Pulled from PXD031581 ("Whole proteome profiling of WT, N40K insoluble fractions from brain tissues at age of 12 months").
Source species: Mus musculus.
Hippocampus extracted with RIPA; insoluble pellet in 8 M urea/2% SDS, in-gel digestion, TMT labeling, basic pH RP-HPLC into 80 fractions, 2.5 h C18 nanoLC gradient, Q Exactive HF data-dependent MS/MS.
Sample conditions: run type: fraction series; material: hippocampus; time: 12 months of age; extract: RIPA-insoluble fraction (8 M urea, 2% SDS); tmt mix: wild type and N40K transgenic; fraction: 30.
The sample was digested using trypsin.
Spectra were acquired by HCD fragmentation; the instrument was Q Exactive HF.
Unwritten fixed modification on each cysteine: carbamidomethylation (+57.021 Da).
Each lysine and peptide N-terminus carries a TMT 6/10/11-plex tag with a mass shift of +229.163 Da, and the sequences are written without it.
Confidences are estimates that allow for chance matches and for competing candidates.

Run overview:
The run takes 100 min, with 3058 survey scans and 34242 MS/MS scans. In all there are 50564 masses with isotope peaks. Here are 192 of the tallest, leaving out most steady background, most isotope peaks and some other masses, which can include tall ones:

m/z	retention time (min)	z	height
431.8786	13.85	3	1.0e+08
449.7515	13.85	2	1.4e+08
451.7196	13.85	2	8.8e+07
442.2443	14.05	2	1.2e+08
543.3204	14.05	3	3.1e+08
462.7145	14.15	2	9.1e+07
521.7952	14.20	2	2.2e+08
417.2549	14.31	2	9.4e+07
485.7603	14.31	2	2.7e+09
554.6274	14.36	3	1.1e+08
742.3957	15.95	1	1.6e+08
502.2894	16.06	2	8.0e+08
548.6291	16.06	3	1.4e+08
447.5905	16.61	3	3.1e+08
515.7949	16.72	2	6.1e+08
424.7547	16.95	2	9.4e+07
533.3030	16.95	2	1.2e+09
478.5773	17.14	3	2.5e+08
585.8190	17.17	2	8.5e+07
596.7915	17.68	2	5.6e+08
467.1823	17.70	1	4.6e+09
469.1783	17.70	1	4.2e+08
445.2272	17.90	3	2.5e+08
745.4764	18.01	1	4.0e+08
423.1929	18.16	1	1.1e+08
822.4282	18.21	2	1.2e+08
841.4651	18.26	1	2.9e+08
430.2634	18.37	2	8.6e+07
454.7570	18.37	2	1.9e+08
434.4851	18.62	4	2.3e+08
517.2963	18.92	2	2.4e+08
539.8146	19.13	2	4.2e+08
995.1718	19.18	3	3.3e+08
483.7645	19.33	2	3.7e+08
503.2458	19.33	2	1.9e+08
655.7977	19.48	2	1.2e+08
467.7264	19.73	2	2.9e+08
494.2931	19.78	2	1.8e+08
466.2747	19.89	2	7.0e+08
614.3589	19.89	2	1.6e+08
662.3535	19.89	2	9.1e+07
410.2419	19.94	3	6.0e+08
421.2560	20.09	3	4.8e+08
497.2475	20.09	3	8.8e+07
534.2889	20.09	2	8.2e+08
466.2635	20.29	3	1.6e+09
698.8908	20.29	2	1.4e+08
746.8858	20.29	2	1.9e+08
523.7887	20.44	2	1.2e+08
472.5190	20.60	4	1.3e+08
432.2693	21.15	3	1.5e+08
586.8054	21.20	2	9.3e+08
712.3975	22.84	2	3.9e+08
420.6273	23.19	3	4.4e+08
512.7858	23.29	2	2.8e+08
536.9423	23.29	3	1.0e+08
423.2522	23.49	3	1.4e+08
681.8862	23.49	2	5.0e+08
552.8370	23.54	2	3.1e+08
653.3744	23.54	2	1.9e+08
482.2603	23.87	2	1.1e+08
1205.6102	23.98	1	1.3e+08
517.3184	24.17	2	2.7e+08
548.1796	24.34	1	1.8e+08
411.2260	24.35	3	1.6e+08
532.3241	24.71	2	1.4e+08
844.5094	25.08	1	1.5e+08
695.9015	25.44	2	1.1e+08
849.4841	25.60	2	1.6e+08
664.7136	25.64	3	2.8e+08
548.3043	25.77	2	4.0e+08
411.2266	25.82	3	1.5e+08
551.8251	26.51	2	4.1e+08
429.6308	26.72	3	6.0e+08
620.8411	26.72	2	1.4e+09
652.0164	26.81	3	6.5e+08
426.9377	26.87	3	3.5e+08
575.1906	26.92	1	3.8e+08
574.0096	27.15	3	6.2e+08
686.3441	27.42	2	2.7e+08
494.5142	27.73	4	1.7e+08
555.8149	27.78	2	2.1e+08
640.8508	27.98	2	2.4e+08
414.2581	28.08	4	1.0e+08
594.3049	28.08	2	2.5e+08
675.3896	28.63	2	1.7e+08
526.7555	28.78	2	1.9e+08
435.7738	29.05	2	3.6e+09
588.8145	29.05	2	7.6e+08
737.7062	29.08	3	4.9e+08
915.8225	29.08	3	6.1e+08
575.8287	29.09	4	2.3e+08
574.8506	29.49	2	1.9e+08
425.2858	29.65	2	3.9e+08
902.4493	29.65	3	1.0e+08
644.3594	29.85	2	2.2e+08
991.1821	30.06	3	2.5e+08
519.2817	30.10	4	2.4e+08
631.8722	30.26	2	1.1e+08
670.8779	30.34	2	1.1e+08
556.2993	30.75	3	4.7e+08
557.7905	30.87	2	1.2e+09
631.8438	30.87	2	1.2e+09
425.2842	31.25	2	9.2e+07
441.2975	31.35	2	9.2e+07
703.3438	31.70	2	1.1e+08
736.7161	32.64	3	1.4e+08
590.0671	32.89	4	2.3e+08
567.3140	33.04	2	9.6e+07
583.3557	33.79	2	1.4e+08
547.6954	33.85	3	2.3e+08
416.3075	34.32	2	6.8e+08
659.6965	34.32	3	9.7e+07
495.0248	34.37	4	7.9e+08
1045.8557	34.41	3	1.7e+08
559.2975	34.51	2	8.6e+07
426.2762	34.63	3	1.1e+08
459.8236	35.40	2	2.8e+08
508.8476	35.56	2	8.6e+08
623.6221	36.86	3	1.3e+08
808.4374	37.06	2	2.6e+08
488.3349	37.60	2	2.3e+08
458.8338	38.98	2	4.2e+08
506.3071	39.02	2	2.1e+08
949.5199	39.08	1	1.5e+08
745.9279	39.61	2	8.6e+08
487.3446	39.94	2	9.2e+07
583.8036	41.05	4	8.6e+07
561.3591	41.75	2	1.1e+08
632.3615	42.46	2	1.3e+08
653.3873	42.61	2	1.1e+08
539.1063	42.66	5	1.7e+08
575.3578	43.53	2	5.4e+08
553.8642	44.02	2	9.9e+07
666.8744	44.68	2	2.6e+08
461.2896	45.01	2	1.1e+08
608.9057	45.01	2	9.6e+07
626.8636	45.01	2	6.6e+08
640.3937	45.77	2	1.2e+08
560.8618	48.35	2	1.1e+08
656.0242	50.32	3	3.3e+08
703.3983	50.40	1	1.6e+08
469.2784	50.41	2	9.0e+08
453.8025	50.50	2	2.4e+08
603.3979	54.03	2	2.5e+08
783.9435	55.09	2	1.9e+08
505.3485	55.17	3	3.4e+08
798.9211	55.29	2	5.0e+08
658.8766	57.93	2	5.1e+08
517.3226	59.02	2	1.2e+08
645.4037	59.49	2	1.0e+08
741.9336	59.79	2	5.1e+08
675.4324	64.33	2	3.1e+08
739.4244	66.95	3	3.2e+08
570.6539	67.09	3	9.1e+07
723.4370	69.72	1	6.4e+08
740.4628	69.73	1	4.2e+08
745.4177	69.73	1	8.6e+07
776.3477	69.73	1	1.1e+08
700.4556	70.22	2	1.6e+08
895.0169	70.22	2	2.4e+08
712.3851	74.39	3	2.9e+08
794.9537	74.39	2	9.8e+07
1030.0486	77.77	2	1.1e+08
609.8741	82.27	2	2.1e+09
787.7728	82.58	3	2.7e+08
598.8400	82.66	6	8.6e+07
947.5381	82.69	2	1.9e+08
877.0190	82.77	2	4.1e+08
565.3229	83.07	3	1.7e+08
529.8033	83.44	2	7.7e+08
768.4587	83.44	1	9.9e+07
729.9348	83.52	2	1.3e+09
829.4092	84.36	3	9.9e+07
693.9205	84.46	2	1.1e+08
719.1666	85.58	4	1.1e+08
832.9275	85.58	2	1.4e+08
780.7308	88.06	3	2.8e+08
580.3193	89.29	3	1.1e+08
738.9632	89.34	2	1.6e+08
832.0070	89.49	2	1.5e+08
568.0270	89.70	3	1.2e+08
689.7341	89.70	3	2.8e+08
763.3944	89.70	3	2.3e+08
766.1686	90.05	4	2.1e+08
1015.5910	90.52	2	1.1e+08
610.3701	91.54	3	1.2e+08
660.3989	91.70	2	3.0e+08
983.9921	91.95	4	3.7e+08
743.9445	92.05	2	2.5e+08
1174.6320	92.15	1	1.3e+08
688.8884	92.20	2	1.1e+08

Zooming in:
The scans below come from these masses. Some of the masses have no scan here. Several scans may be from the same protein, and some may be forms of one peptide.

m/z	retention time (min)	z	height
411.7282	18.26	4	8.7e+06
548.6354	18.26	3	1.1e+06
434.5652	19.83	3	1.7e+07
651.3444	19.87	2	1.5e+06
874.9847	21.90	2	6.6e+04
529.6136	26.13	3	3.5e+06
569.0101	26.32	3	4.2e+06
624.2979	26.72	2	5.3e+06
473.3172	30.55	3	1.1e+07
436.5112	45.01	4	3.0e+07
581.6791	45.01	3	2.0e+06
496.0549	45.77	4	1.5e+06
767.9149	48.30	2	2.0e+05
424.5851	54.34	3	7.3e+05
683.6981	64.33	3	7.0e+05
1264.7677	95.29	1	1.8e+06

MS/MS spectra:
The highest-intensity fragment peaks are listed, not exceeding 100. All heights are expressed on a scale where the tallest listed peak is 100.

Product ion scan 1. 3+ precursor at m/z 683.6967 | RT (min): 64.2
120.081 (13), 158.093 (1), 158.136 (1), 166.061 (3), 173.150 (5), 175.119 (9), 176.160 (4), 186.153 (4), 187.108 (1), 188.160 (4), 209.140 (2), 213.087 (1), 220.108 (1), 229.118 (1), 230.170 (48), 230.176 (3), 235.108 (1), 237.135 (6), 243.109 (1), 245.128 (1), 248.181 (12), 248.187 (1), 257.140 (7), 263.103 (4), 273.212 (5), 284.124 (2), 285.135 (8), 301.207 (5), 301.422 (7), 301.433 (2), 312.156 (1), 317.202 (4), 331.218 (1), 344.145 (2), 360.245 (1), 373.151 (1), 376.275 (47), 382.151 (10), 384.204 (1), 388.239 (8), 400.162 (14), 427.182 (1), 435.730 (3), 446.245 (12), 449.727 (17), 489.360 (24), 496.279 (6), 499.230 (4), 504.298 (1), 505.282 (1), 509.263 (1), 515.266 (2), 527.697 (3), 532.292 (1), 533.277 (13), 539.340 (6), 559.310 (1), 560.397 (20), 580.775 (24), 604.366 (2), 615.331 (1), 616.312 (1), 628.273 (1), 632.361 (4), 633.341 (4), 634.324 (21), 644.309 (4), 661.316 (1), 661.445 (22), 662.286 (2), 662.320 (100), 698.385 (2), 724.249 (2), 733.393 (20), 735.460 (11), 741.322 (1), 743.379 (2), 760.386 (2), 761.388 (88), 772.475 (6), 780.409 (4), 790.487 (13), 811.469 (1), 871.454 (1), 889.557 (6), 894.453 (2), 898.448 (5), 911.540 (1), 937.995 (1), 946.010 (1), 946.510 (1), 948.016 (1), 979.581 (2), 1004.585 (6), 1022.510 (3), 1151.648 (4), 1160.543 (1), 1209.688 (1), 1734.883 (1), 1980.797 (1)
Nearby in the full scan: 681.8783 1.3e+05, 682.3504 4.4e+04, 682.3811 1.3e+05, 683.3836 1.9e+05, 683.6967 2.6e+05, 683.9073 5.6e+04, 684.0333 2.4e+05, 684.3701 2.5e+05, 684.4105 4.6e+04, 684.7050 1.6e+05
Peak labels: imm. F 120.081, internal VH-CO 209.140, internal EV 229.118, cleaved tag 230.170, internal FD-CO 235.108, internal VH 237.135, internal HF-CO 257.140, internal FD 263.103, internal HF 285.135, b1 317.202, internal DVE 344.145, y1 376.275, internal VHF 384.204, internal HFD 400.162, b2 446.245, b6(2+) 449.727, y2 489.360, internal VHFD 499.230, a3 505.282, b3-H2O 515.266, b3 533.277, y3 560.397, b8(2+) 580.775, a4 634.324, b4-H2O 644.309, y4 661.445, b4 662.320, a5 733.393, b5-H2O 743.379, b5 761.388, y5-H2O 772.475, y5 790.487, y6 889.557, b6 898.448, y7 1004.585, y8 1151.648, b8 1160.543
Best candidate: SESEVHFDVETAIK 90%
From: Vacuolar protein sorting-associated protein 11 homolog (Vps11, Q91W86)

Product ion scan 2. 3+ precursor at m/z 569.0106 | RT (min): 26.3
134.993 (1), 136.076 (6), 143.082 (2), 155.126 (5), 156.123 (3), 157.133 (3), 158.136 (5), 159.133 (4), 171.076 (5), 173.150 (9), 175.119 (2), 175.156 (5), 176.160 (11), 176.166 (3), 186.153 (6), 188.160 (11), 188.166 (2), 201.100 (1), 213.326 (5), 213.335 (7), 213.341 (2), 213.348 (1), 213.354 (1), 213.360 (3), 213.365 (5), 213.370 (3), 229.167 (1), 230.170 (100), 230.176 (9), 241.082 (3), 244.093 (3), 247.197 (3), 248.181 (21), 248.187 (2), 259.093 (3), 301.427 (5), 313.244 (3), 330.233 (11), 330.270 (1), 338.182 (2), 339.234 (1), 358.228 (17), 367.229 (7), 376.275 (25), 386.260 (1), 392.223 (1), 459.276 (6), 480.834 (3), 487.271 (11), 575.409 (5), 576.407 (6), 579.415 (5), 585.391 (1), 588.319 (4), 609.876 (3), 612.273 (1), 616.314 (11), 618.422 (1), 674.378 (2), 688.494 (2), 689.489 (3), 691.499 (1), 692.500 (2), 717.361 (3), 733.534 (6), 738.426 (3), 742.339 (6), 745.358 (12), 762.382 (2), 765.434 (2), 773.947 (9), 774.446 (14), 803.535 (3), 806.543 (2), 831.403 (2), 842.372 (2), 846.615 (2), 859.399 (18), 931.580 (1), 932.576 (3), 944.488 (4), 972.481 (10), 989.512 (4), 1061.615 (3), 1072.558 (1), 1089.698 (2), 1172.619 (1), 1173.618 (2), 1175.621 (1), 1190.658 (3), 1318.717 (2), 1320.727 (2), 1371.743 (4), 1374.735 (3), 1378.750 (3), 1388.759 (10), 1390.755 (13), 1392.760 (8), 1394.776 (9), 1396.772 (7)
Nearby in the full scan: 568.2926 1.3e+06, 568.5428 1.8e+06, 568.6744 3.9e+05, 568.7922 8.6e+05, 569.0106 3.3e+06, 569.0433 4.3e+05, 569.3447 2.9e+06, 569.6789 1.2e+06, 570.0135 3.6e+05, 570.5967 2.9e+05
Peak labels: cleaved tag 230.170, a1 330.233, b1 358.228, y1 376.275, a2 459.276, y4(2+) 480.834, b2 487.271, internal NIK 585.391, a3 588.319, y6(2+) 609.876, b3 616.314, a4 717.361, y2 733.534, b4 745.358, a5 831.403, b5-NH3 842.372, y3 846.615, b5 859.399, a6 944.488, b6 972.481, y5 1089.698
Best candidate: QEEENIKK 99%
From: Neurobeachin (Nbea, Q9EPN1)

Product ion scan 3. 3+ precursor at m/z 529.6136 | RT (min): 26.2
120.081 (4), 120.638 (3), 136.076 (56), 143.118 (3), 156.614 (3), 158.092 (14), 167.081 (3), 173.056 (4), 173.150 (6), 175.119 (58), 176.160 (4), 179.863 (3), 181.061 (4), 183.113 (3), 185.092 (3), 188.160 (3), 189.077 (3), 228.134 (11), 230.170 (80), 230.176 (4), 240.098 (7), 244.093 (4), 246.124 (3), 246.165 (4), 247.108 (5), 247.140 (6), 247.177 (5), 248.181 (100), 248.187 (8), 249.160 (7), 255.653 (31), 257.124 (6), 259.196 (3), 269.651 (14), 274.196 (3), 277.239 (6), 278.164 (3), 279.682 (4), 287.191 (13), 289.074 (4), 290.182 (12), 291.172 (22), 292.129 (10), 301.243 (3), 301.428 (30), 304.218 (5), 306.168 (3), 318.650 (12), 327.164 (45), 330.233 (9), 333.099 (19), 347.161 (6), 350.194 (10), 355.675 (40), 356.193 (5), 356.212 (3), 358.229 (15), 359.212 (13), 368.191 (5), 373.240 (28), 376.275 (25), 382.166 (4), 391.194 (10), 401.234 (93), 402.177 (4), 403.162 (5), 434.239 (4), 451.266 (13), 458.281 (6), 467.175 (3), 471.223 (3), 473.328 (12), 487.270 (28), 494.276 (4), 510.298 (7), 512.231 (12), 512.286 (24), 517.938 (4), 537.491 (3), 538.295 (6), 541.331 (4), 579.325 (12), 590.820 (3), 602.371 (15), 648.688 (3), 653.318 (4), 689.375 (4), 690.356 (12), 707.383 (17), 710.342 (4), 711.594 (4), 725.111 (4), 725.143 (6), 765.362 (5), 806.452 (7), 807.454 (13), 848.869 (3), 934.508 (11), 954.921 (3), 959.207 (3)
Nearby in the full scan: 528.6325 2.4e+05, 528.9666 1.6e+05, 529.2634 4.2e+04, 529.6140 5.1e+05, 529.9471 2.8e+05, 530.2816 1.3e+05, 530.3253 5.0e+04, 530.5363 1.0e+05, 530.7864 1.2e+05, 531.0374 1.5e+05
Peak labels: imm. Y 136.076, y1-NH3 158.092, internal DG 173.056, y1 175.119, internal VQ 228.134, cleaved tag 230.170, internal DGA 244.093, internal QQ 257.124, a1 259.196, b3(2+) 269.651, b1 287.191, internal QY 292.129, b4-NH3(2+) 318.650, b4(2+) 327.164, b5-NH3(2+) 347.161, b5(2+) 355.675, internal VQQ 356.193, a2 373.240, b6(2+) 391.194, b2 401.234, y3-NH3 434.239, y3 451.266, a3 510.298, b3 538.295, y4 579.325, b4 653.318, y5-NH3 690.356, y5 707.383, b5 710.342, y6 806.452, y8 934.508
Best candidate: GNHDGAVQQYIR 99%
From: Vacuolar protein sorting-associated protein 11 homolog (Vps11, Q91W86)

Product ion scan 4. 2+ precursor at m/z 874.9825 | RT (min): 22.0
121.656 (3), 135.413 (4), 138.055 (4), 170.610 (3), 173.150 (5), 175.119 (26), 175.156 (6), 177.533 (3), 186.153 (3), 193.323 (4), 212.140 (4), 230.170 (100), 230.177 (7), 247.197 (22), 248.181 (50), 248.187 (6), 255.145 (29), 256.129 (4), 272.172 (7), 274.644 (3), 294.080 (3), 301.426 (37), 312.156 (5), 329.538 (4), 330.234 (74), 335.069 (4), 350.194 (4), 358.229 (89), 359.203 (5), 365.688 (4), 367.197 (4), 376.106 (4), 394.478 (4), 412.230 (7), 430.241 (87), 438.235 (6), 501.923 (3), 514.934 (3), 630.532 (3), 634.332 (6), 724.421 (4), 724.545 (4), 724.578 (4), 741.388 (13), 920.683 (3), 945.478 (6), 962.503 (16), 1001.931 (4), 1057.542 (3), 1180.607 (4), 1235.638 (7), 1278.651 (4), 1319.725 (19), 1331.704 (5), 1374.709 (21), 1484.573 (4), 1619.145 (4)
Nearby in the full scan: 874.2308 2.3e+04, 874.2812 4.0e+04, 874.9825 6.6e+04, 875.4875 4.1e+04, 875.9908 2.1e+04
Peak labels: y1 175.119, cleaved tag 230.170, y2-NH3 255.145, internal ASP 256.129, y2 272.172, internal PVD 312.156, a1 330.234, b1 358.229, y3 359.203, internal PPTA 367.197, y4-H2O 412.230, y4 430.241, internal PPTAA 438.235, b5 724.421, y7 741.388, y12-NH3 1180.607, b11 1319.725, y14-NH3 1374.709
Best candidate: QPPTAAGRPVDASPR 99%
From: Cytoplasmic dynein 1 light intermediate chain 1 (Dync1li1, Q8R1Q8)

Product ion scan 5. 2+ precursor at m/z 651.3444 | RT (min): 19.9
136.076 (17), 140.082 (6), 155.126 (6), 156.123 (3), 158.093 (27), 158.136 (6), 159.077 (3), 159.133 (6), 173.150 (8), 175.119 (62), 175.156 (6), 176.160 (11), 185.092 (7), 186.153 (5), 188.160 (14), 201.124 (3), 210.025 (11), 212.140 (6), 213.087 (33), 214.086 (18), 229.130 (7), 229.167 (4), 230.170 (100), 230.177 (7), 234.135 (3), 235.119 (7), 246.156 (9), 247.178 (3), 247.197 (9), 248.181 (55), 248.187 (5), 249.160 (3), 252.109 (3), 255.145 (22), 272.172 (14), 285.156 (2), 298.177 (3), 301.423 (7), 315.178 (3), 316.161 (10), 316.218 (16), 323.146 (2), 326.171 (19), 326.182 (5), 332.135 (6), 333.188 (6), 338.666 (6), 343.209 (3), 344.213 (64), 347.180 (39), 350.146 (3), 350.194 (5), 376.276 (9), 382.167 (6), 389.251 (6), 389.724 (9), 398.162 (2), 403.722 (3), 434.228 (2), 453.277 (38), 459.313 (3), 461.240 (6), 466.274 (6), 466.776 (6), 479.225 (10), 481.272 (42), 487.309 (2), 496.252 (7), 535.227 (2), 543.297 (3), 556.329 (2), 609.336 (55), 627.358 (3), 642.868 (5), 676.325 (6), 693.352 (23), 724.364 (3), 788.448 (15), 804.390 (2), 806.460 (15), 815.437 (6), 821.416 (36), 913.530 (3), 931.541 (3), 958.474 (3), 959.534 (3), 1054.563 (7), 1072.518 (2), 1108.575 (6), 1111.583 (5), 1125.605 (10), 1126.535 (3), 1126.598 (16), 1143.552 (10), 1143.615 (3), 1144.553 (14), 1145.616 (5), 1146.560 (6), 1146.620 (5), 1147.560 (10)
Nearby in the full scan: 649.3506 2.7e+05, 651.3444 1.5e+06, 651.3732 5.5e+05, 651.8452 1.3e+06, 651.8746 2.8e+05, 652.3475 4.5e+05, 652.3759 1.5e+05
Peak labels: imm. Y 136.076, y1-NH3 158.093, internal SA 159.077, y1 175.119, internal PD-CO 185.092, internal PD 213.087, y2-NH3 229.130, cleaved tag 230.170, internal HP 235.119, y2 246.156, y3-H2O 315.178, y3-NH3 316.161, a1 316.218, internal PDI 326.171, y3 333.188, b4-NH3(2+) 338.666, b1 344.213, b4(2+) 347.180, internal HPD 350.146, b5(2+) 403.722, a2 453.277, y4-NH3 479.225, b2 481.272, y4 496.252, y5 609.336, b4-NH3 676.325, b4 693.352, y6 724.364, y7-NH3 804.390, y7 821.416, y8 958.474
Best candidate: NHPDIYSAR 99%
From: Neurofascin (Nfasc, E9PW06)

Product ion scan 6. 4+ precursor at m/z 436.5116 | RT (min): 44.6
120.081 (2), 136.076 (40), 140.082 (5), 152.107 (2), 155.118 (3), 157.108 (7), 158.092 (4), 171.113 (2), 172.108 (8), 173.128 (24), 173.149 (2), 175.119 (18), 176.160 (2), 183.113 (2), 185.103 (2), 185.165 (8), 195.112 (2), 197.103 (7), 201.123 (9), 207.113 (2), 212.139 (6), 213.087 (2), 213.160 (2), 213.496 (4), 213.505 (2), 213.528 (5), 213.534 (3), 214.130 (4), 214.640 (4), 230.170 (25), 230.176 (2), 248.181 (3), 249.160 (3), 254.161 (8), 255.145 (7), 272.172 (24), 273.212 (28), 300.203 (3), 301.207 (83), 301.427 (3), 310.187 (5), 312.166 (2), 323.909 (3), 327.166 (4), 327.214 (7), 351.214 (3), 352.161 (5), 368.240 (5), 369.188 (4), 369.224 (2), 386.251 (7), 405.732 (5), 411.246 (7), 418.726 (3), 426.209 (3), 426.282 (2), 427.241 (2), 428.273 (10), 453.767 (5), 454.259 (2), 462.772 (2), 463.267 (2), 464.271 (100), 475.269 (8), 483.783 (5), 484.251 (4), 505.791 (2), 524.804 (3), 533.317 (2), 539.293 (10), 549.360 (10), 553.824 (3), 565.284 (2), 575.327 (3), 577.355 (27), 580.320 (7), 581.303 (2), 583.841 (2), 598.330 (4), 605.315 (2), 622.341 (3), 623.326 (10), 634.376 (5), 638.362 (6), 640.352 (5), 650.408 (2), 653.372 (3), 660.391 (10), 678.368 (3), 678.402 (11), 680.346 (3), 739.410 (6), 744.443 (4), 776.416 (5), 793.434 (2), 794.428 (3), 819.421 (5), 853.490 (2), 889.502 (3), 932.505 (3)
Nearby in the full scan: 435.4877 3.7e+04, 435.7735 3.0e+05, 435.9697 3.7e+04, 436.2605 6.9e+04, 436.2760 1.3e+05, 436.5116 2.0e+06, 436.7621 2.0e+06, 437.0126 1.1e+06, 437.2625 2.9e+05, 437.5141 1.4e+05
Peak labels: imm. Y 136.076, y1-H2O 157.108, y1-NH3 158.092, internal LG 171.113, internal TV-CO 173.128, y1 175.119, internal TV-H2O 183.113, internal VL-CO 185.165, internal TV 201.123, internal PD 213.087, internal VL 213.160, internal GR 214.130, y3(2+) 214.640, cleaved tag 230.170, y2-H2O 254.161, y2-NH3 255.145, y2 272.172, a1 273.212, b1 301.207, y5-NH3(2+) 312.166, internal LGR 327.214, internal RPD 369.188, y3-NH3 411.246, y7-NH3(2+) 418.726, internal GRPD 426.209, internal VLGR 426.282, y7(2+) 427.241, y3 428.273, b2 464.271, y8-NH3(2+) 475.269, y8(2+) 483.783, y9-NH3(2+) 524.804, y9(2+) 533.317, a3 549.360, y10-NH3(2+) 575.327, b3 577.355, y10(2+) 583.841, y5-H2O 622.341, y5-NH3 623.326, y5 640.352, a4 650.408, b4-H2O 660.391, b4 678.402
Best candidate: AYLTVLGRPDRPR 99%
From: Neurofascin (Nfasc, E9PW06)

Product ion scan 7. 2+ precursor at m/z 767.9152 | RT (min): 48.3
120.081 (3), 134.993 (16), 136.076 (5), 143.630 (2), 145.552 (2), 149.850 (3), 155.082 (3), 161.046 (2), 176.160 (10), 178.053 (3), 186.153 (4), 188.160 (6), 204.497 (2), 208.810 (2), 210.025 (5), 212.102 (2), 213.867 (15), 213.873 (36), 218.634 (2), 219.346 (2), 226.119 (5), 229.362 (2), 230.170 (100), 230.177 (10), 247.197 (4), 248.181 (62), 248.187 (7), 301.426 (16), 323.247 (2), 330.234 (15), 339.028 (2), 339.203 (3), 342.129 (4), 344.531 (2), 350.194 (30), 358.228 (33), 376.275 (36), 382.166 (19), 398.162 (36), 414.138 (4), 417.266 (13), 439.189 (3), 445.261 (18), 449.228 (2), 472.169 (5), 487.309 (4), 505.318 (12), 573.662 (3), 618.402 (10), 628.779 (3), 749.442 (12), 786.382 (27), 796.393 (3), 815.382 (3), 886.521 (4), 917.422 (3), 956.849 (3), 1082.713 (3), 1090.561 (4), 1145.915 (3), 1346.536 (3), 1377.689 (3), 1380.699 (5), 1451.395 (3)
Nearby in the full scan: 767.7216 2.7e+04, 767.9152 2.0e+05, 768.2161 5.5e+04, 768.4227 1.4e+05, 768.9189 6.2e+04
Peak labels: cleaved tag 230.170, a1 330.234, internal PED 342.129, b1 358.228, y1 376.275, a2 417.266, b2 445.261, y2-H2O 487.309, y2 505.318, y3 618.402, y4 749.442, b5 786.382, b6 917.422, y7 1090.561
Best candidate: QSPEDMLEK 99%
From: Beta-1,3-galactosyltransferase 6 (B3galt6, Q91Z92)

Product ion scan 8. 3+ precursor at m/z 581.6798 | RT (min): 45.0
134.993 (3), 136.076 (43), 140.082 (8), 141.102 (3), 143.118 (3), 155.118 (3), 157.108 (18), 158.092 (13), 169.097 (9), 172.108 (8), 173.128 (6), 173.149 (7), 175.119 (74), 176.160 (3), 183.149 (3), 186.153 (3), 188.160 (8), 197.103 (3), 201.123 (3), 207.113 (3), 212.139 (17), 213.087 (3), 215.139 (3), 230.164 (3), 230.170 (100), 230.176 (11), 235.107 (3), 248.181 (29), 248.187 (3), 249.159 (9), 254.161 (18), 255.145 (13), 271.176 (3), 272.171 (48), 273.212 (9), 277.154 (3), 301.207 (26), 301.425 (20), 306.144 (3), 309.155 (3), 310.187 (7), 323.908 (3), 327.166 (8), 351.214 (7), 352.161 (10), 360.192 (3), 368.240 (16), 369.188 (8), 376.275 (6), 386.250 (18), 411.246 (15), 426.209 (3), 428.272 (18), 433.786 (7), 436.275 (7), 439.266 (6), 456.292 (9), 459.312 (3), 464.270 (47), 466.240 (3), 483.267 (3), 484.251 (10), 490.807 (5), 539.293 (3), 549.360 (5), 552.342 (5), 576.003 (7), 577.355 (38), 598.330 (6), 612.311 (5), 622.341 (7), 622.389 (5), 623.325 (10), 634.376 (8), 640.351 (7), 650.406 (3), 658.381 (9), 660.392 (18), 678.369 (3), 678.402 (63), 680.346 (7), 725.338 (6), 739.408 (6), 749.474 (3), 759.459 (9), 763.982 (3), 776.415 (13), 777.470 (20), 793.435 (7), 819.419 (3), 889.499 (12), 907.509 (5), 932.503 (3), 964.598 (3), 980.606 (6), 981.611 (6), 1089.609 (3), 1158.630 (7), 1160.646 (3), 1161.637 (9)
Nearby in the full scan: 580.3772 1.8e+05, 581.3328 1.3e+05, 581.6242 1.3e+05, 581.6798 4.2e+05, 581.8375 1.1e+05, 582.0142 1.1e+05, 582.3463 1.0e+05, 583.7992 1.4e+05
The same neutral mass as scan 6, at another charge and at about the same time. Shared peaks include scan 6's b1, b2, b3, b4, y1, y2, y3 and y5.
Peak labels: imm. Y 136.076, y1-H2O 157.108, y1-NH3 158.092, internal TV-CO 173.128, y1 175.119, internal TV 201.123, internal PD 213.087, internal LT 215.139, cleaved tag 230.170, internal YL-CO 249.159, y2-H2O 254.161, y2-NH3 255.145, y2 272.171, a1 273.212, internal YL 277.154, b1 301.207, internal RPD 369.188, y3-NH3 411.246, internal GRPD 426.209, y3 428.272, a2 436.275, b2 464.270, internal PDRP 466.240, a3 549.360, b8(2+) 552.342, p-NH3(3+) 576.003, b3 577.355, y5-H2O 622.341, y5-NH3 623.325, y5 640.351, a4 650.406, b10(2+) 658.381, b4-H2O 660.392, b4 678.402, a5 749.474, b5-H2O 759.459, b5 777.470
Best candidate: AYLTVLGRPDRPR 99%
From: Neurofascin (Nfasc, E9PW06)

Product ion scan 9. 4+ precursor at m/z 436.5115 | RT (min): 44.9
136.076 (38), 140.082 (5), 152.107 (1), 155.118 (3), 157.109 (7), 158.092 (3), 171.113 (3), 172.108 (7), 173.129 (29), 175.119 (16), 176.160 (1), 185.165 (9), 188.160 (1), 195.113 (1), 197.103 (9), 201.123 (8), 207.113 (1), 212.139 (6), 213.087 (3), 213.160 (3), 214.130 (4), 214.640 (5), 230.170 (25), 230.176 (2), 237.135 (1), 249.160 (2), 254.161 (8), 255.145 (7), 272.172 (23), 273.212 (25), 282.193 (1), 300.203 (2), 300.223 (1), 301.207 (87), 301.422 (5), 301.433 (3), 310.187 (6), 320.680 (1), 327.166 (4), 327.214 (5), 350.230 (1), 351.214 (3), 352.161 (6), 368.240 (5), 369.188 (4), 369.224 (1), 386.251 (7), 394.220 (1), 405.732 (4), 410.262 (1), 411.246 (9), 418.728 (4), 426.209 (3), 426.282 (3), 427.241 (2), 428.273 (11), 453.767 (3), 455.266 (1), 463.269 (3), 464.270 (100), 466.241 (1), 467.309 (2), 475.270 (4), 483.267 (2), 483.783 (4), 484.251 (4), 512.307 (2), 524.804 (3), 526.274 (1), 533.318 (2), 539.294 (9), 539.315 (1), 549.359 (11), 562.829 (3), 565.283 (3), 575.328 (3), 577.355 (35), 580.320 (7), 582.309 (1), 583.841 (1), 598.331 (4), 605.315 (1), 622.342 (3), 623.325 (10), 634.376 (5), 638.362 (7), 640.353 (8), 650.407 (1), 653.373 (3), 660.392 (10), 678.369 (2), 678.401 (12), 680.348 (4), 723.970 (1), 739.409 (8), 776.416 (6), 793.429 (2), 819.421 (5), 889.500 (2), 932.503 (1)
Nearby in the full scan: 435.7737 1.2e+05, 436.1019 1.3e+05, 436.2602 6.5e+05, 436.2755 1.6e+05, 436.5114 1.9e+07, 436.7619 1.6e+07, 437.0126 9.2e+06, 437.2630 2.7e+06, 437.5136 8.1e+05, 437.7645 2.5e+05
The same precursor as scan 6 and at about the same time. Shared peaks include that scan's y2, y3, y3(2+), y5, y7(2+), y8(2+), y9(2+) and y10(2+).
Peak labels: imm. Y 136.076, y1-H2O 157.109, y1-NH3 158.092, internal LG 171.113, internal TV-CO 173.129, y1 175.119, internal VL-CO 185.165, internal TV 201.123, internal PD 213.087, internal VL 213.160, internal GR 214.130, y3(2+) 214.640, cleaved tag 230.170, y2-H2O 254.161, y2-NH3 255.145, y2 272.172, a1 273.212, b1 301.207, y5(2+) 320.680, internal LGR 327.214, internal RPD 369.188, y3-H2O 410.262, y3-NH3 411.246, y7-NH3(2+) 418.728, internal GRPD 426.209, internal VLGR 426.282, y7(2+) 427.241, y3 428.273, b2 464.270, internal PDRP 466.241, y8-NH3(2+) 475.270, y8(2+) 483.783, y9-NH3(2+) 524.804, y4-NH3 526.274, y9(2+) 533.318, a3 549.359, y10-NH3(2+) 575.328, b3 577.355, y10(2+) 583.841, y5-H2O 622.342, y5-NH3 623.325, y5 640.353, a4 650.407, b4-H2O 660.392, b4 678.401
Best candidate: AYLTVLGRPDRPR 99%
From: Neurofascin (Nfasc, E9PW06)

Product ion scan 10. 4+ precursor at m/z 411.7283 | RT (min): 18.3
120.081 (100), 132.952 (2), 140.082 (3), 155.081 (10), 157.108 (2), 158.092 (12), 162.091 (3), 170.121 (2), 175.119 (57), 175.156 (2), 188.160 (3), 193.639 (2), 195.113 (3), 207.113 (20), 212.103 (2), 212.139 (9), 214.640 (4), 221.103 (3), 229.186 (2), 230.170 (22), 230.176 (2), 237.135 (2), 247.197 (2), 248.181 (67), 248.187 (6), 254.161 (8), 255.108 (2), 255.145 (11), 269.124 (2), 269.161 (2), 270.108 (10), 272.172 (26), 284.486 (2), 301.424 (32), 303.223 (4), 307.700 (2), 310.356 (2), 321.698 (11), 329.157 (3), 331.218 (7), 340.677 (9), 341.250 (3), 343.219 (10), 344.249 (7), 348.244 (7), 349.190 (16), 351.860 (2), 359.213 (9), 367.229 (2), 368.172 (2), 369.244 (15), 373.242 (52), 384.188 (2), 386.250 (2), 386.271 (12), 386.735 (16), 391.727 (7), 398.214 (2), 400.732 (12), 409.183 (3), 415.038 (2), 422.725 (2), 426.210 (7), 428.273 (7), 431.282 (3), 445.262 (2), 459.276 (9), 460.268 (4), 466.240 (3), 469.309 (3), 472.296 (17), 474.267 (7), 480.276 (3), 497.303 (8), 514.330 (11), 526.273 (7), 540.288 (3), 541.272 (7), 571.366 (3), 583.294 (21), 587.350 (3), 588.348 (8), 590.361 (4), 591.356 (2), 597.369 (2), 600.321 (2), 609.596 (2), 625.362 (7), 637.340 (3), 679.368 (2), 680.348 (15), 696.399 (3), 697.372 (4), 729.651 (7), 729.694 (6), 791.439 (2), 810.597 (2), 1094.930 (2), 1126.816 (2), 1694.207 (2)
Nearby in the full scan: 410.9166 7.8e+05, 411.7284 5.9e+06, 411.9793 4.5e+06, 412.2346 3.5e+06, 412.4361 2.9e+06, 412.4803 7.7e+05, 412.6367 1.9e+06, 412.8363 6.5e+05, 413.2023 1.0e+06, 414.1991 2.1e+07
Peak labels: imm. F 120.081, internal PG 155.081, y1-H2O 157.108, y1-NH3 158.092, y1 175.119, b1(2+) 193.639, y3(2+) 214.640, cleaved tag 230.170, y2-H2O 254.161, y2-NH3 255.145, internal PGD 270.108, y2 272.172, b3(2+) 321.698, internal GDR 329.157, y6-NH3(2+) 340.677, y6(2+) 349.190, b1 386.271, b5-H2O(2+) 391.727, b5(2+) 400.732, y7(2+) 422.725, internal PGDR 426.210, y3 428.273, y8(2+) 466.240, b6(2+) 474.267, b2-NH3 497.303, b2 514.330, y4-NH3 526.273, y5-NH3 583.294, y5 600.321, b3-NH3 625.362, y6-H2O 679.368, y6-NH3 680.348, b4-NH3 696.399, y6 697.372
Best candidate: RQQASFPGDRPR 99%
From: Neurofascin (Nfasc, E9PW06)

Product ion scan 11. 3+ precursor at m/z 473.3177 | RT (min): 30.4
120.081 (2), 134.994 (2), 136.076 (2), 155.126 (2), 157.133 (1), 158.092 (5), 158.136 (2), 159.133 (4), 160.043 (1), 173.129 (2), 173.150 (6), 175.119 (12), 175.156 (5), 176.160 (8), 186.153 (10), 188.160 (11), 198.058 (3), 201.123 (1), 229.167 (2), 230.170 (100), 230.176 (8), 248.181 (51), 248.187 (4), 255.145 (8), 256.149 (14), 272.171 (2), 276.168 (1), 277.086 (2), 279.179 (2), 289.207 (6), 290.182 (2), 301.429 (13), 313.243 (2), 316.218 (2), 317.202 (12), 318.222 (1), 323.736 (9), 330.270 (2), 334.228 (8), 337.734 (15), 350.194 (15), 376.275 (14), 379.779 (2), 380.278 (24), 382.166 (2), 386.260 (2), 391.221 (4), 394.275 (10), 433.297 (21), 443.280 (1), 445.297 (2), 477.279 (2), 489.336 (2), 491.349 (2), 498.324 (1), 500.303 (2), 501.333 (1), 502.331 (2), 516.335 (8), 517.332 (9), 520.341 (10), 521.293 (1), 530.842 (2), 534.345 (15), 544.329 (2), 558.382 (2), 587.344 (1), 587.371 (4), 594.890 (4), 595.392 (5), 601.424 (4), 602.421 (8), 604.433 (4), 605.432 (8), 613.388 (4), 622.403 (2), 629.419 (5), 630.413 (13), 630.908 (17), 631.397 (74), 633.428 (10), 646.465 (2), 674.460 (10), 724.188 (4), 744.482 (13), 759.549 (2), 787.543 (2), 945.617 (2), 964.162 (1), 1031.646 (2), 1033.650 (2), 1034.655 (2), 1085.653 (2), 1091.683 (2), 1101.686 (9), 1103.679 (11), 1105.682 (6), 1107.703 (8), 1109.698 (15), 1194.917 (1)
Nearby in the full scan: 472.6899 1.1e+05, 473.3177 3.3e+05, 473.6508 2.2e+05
Peak labels: cleaved tag 230.170, a1 289.207, b1 317.202, b2(2+) 337.734, y1 376.275, b3(2+) 394.275, y2 433.297, y3-H2O 516.335, y3 534.345, y4-H2O 613.388, y4 631.397, a2 646.465, b2 674.460, y5 744.482, a3 759.549, b3 787.543
Best candidate: SKLPTGK 99%
From: Cytoplasmic dynein 1 light intermediate chain 1 (Dync1li1, Q8R1Q8)

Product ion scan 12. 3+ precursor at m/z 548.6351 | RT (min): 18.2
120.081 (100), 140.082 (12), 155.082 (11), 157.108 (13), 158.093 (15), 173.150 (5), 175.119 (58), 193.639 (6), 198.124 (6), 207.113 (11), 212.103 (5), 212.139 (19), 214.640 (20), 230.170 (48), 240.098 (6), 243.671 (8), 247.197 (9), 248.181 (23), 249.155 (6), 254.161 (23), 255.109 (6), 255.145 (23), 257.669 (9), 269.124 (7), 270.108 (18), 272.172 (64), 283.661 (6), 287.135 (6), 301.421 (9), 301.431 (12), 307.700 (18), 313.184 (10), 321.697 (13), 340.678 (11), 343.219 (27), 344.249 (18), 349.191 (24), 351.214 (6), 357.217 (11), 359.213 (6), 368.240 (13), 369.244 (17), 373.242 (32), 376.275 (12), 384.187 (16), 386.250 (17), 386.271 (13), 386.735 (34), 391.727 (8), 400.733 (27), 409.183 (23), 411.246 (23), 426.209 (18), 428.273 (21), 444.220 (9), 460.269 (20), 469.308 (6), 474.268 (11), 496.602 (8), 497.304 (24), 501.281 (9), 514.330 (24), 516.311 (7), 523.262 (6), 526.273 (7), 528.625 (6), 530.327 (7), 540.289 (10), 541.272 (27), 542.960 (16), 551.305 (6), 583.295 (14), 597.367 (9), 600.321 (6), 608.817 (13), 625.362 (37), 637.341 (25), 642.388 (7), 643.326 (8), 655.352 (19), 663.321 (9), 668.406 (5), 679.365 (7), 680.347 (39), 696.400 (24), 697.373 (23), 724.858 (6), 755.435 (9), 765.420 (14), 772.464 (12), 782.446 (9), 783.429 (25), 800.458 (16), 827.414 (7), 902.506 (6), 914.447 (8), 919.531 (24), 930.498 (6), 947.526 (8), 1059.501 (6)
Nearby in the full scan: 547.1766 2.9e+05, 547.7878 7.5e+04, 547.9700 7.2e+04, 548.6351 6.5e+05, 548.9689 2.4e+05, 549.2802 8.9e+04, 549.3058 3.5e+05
The same neutral mass as scan 10, in a different charge state and at about the same time. Recurring here: scan 10's b6(2+), y1, y2, y3, y3(2+), y5, y6 and y6(2+).
Peak labels: imm. F 120.081, internal PG 155.082, y1-H2O 157.108, y1-NH3 158.093, y1 175.119, b1(2+) 193.639, y3(2+) 214.640, cleaved tag 230.170, b2-NH3(2+) 249.155, y2-H2O 254.161, y2-NH3 255.145, b2(2+) 257.669, internal QAS-H2O 269.124, internal PGD 270.108, y2 272.172, internal QAS 287.135, b3-NH3(2+) 313.184, b3(2+) 321.697, y6-NH3(2+) 340.678, y6(2+) 349.191, b4(2+) 357.217, b1 386.271, b5-H2O(2+) 391.727, b5(2+) 400.733, y3-NH3 411.246, internal PGDR 426.209, y3 428.273, b6(2+) 474.268, b2-NH3 497.304, b2 514.330, internal PGDRP 523.262, y4-NH3 526.273, p-NH3(3+) 542.960, b8(2+) 551.305, y5-NH3 583.295, y5 600.321, b9(2+) 608.817, b3-NH3 625.362, b3 642.388, y6-H2O 679.365, y6-NH3 680.347, b4-NH3 696.400, y6 697.373, a5 772.464, b5-H2O 782.446, b5-NH3 783.429, b5 800.458, y7-NH3 827.414, y8-NH3 914.447, a6 919.531, b6-NH3 930.498, b6 947.526
Best candidate: RQQASFPGDRPR 99%
From: Neurofascin (Nfasc, E9PW06)

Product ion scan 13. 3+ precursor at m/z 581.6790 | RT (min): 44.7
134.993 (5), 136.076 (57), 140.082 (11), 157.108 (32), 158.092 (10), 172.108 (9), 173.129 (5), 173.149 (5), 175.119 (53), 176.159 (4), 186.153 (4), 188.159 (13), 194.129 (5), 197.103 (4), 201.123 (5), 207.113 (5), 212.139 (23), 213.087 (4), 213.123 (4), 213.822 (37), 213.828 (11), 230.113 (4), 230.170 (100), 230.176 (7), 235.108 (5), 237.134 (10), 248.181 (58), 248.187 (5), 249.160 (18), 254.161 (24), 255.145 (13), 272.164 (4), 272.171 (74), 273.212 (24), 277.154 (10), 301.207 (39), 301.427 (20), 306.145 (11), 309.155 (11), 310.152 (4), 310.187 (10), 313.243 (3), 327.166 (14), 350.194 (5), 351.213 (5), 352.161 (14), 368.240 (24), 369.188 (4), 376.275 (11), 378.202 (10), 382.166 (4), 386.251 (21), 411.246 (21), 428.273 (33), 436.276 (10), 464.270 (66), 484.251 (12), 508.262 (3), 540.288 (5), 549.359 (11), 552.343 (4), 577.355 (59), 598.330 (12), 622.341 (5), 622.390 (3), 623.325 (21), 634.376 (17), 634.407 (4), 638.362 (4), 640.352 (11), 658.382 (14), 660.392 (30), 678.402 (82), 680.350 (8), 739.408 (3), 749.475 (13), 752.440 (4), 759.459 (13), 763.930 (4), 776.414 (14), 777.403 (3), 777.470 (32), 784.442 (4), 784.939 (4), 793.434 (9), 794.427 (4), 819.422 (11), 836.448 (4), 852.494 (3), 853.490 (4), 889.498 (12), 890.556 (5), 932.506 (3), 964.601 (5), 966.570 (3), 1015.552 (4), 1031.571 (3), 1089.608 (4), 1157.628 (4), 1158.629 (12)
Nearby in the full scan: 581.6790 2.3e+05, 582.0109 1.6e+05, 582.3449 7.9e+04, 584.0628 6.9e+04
Same neutral mass as scan 9, at another charge and at about the same time. Recurring here: that scan's b1, b2, b3, b4, y1, y2, y3 and y5.
Peak labels: imm. Y 136.076, y1-H2O 157.108, y1-NH3 158.092, internal TV-CO 173.129, y1 175.119, internal TV 201.123, internal PD 213.087, cleaved tag 230.170, internal YL-CO 249.160, y2-H2O 254.161, y2-NH3 255.145, y2 272.171, a1 273.212, internal YL 277.154, b1 301.207, internal RPD 369.188, internal YLT 378.202, y3-NH3 411.246, y3 428.273, a2 436.276, b2 464.270, a3 549.359, b8(2+) 552.343, b3 577.355, y5-H2O 622.341, y5-NH3 623.325, y5 640.352, b10(2+) 658.382, b4-H2O 660.392, b4 678.402, a5 749.475, b5-H2O 759.459, b5 777.470, y7-NH3 836.448, b6 890.556
Best candidate: AYLTVLGRPDRPR 99%
From: Neurofascin (Nfasc, E9PW06)

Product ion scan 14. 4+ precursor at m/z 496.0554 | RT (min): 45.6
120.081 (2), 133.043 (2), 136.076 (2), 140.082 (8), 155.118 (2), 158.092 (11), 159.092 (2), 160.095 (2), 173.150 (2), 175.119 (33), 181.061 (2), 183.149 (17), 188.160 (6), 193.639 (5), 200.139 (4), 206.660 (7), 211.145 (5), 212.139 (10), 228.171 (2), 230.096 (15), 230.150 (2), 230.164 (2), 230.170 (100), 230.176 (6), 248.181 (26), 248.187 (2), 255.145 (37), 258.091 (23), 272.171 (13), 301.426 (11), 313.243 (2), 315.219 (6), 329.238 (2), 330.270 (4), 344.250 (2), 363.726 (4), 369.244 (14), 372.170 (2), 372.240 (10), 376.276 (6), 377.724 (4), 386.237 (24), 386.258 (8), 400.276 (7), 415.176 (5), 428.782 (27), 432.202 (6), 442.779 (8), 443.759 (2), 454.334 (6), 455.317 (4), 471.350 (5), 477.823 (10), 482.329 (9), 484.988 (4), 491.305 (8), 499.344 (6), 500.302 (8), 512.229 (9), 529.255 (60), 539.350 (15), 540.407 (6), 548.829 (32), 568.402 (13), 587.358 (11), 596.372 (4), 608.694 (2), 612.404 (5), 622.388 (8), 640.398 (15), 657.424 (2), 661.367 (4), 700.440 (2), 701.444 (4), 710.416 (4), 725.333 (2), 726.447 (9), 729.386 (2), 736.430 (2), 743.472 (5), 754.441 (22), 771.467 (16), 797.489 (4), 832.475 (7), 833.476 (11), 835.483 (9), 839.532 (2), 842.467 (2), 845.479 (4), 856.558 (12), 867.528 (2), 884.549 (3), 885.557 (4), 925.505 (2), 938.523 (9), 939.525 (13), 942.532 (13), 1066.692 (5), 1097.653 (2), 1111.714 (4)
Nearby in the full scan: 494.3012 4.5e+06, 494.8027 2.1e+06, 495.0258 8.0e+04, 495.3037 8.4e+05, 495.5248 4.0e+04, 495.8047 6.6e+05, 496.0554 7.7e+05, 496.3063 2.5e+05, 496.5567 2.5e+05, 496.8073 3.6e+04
Peak labels: imm. C(cam) 133.043, y1-NH3 158.092, y1 175.119, b1(2+) 193.639, cleaved tag 230.170, y2-NH3 255.145, y2 272.171, b5-NH3(2+) 377.724, b5(2+) 386.237, y3-NH3 415.176, y3 432.202, b6(2+) 442.779, y5(2+) 443.759, b2-NH3 482.329, b7(2+) 491.305, y6(2+) 500.302, y4-NH3 512.229, y4 529.255, b3-NH3 539.350, y7(2+) 548.829, internal PLK 568.402, b4-NH3 640.398, b4 657.424, a5 743.472, b5-NH3 754.441, b5 771.467, a6 856.558, b6-NH3 867.528, b6 884.549, b6 iso1 885.557
Best candidate: RIGTNLPLKPCPR via the M+1 peak 99%
From: Mitochondrial fission regulator 1-like (Mtfr1l, Q9CWE0)

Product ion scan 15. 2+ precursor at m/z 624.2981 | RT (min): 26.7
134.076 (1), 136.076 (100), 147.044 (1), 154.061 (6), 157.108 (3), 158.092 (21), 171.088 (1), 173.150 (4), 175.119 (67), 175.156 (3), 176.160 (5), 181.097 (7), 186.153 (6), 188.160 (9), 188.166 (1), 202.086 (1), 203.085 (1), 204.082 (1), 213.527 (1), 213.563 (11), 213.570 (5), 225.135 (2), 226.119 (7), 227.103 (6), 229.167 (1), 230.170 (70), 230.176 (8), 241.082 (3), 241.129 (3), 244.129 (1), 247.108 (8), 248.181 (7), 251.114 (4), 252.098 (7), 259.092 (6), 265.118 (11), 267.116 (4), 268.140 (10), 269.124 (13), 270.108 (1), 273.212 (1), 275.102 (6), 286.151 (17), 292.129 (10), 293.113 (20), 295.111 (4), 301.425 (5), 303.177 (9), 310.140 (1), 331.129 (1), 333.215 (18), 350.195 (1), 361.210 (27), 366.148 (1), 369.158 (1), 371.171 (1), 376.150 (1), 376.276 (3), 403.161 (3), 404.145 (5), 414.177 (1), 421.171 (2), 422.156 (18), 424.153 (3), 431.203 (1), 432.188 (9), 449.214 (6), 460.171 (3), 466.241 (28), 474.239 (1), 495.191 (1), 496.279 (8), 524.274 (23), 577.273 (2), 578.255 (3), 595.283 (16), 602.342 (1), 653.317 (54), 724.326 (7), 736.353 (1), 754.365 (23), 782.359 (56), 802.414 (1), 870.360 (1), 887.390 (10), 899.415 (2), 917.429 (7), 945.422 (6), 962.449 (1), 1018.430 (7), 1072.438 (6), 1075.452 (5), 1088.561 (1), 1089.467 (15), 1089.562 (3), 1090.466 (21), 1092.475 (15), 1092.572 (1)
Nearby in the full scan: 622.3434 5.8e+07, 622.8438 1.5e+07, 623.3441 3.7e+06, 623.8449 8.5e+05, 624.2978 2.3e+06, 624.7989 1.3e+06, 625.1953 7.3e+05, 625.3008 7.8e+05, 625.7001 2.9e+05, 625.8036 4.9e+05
Peak labels: imm. Y 136.076, y1-H2O 157.108, y1-NH3 158.092, y1 175.119, cleaved tag 230.170, internal EE-H2O 241.082, internal EE 259.092, internal YE-CO 265.118, internal YE-H2O 275.102, y2-NH3 286.151, internal YQ 292.129, internal YE 293.113, y2 303.177, a1 333.215, b1 361.210, internal EYQ-H2O 403.161, internal YEE-H2O 404.145, internal EYQ 421.171, internal YEE 422.156, y3-NH3 449.214, y3 466.241, a2 496.279, b2 524.274, y4-H2O 577.273, y4-NH3 578.255, y4 595.283, b3 653.317, y5 724.326, a4 754.365, b4 782.359, y6-NH3 870.360, y6 887.390, a5 917.429, b5 945.422
Best candidate: MYEEYQR 99%
From: Neurobeachin (Nbea, Q9EPN1)

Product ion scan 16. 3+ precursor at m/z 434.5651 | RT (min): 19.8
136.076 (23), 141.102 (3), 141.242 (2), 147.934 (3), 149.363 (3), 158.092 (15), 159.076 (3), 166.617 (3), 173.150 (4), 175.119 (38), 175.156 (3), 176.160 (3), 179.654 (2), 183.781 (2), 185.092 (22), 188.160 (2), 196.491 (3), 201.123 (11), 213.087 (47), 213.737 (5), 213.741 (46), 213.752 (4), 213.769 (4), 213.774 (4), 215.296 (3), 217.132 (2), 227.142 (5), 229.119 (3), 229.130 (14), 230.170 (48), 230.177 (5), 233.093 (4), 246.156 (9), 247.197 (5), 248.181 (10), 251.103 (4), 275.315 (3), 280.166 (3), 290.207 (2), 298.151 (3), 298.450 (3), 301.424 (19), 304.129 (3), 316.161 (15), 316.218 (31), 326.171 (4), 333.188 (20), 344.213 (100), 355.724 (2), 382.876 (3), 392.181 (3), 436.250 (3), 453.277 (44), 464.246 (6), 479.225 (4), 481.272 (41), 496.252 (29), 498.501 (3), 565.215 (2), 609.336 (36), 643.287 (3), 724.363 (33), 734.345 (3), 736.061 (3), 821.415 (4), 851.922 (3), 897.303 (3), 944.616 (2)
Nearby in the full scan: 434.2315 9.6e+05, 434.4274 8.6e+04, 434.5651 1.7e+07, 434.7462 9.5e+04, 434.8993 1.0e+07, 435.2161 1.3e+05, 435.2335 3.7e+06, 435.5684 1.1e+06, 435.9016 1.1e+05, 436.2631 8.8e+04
Same neutral mass as scan 5, at another charge and at about the same time. The peaks in common include scan 5's b2, y1, y2, y3, y4, y5, y6 and y7.
Peak labels: imm. Y 136.076, y1-NH3 158.092, internal SA 159.076, y1 175.119, internal PD-CO 185.092, internal DI-CO 201.123, internal PD 213.087, internal DI 229.119, y2-NH3 229.130, cleaved tag 230.170, internal YS-H2O 233.093, y2 246.156, internal YS 251.103, y3-NH3 316.161, a1 316.218, internal PDI 326.171, y3 333.188, b1 344.213, internal DIY 392.181, a2 453.277, b2-NH3 464.246, y4-NH3 479.225, b2 481.272, y4 496.252, y5 609.336, y6 724.363, y7 821.415
Best candidate: NHPDIYSAR 99%
From: Neurofascin (Nfasc, E9PW06)

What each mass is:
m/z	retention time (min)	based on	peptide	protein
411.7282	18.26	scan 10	RQQASFPGDRPR	Nfasc
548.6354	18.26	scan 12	RQQASFPGDRPR	Nfasc
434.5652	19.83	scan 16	NHPDIYSAR	Nfasc
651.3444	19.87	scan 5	NHPDIYSAR	Nfasc
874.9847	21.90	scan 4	QPPTAAGRPVDASPR	Dync1li1
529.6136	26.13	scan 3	GNHDGAVQQYIR	Vps11
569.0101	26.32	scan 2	QEEENIKK	Nbea
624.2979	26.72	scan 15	MYEEYQR	Nbea
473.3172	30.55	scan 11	SKLPTGK	Dync1li1
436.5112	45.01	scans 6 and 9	AYLTVLGRPDRPR	Nfasc
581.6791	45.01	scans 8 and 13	AYLTVLGRPDRPR	Nfasc
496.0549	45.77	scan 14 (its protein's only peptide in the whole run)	RIGTNLPLKPCPR via the M+1 peak	Mtfr1l (rests on one peptide)
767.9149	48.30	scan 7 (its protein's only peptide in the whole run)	QSPEDMLEK	B3galt6 (rests on one peptide)
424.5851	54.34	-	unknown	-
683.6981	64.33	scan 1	SESEVHFDVETAIK	Vps11
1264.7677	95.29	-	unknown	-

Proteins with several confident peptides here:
- Scans 1 and 3: 2 peptides of Vacuolar protein sorting-associated protein 11 homolog (Vps11, Q91W86). These scans cover residues 402-413 and 478-491 of its 941 residues.
- Scans 2 and 15: 2 peptides of Neurobeachin (Nbea, Q9EPN1). These scans cover residues 951-965 of its 2936 residues.
- Scans 4 and 11: 2 peptides of Cytoplasmic dynein 1 light intermediate chain 1 (Dync1li1, Q8R1Q8). These scans cover residues 62-68 and 386-400 of its 523 residues.
- Scans 5, 6, 8, 9, 10, 12, 13 and 16: 3 peptides of Neurofascin (Nfasc, E9PW06). These scans cover residues 240-248, 616-628 and 877-888 of its 1174 residues.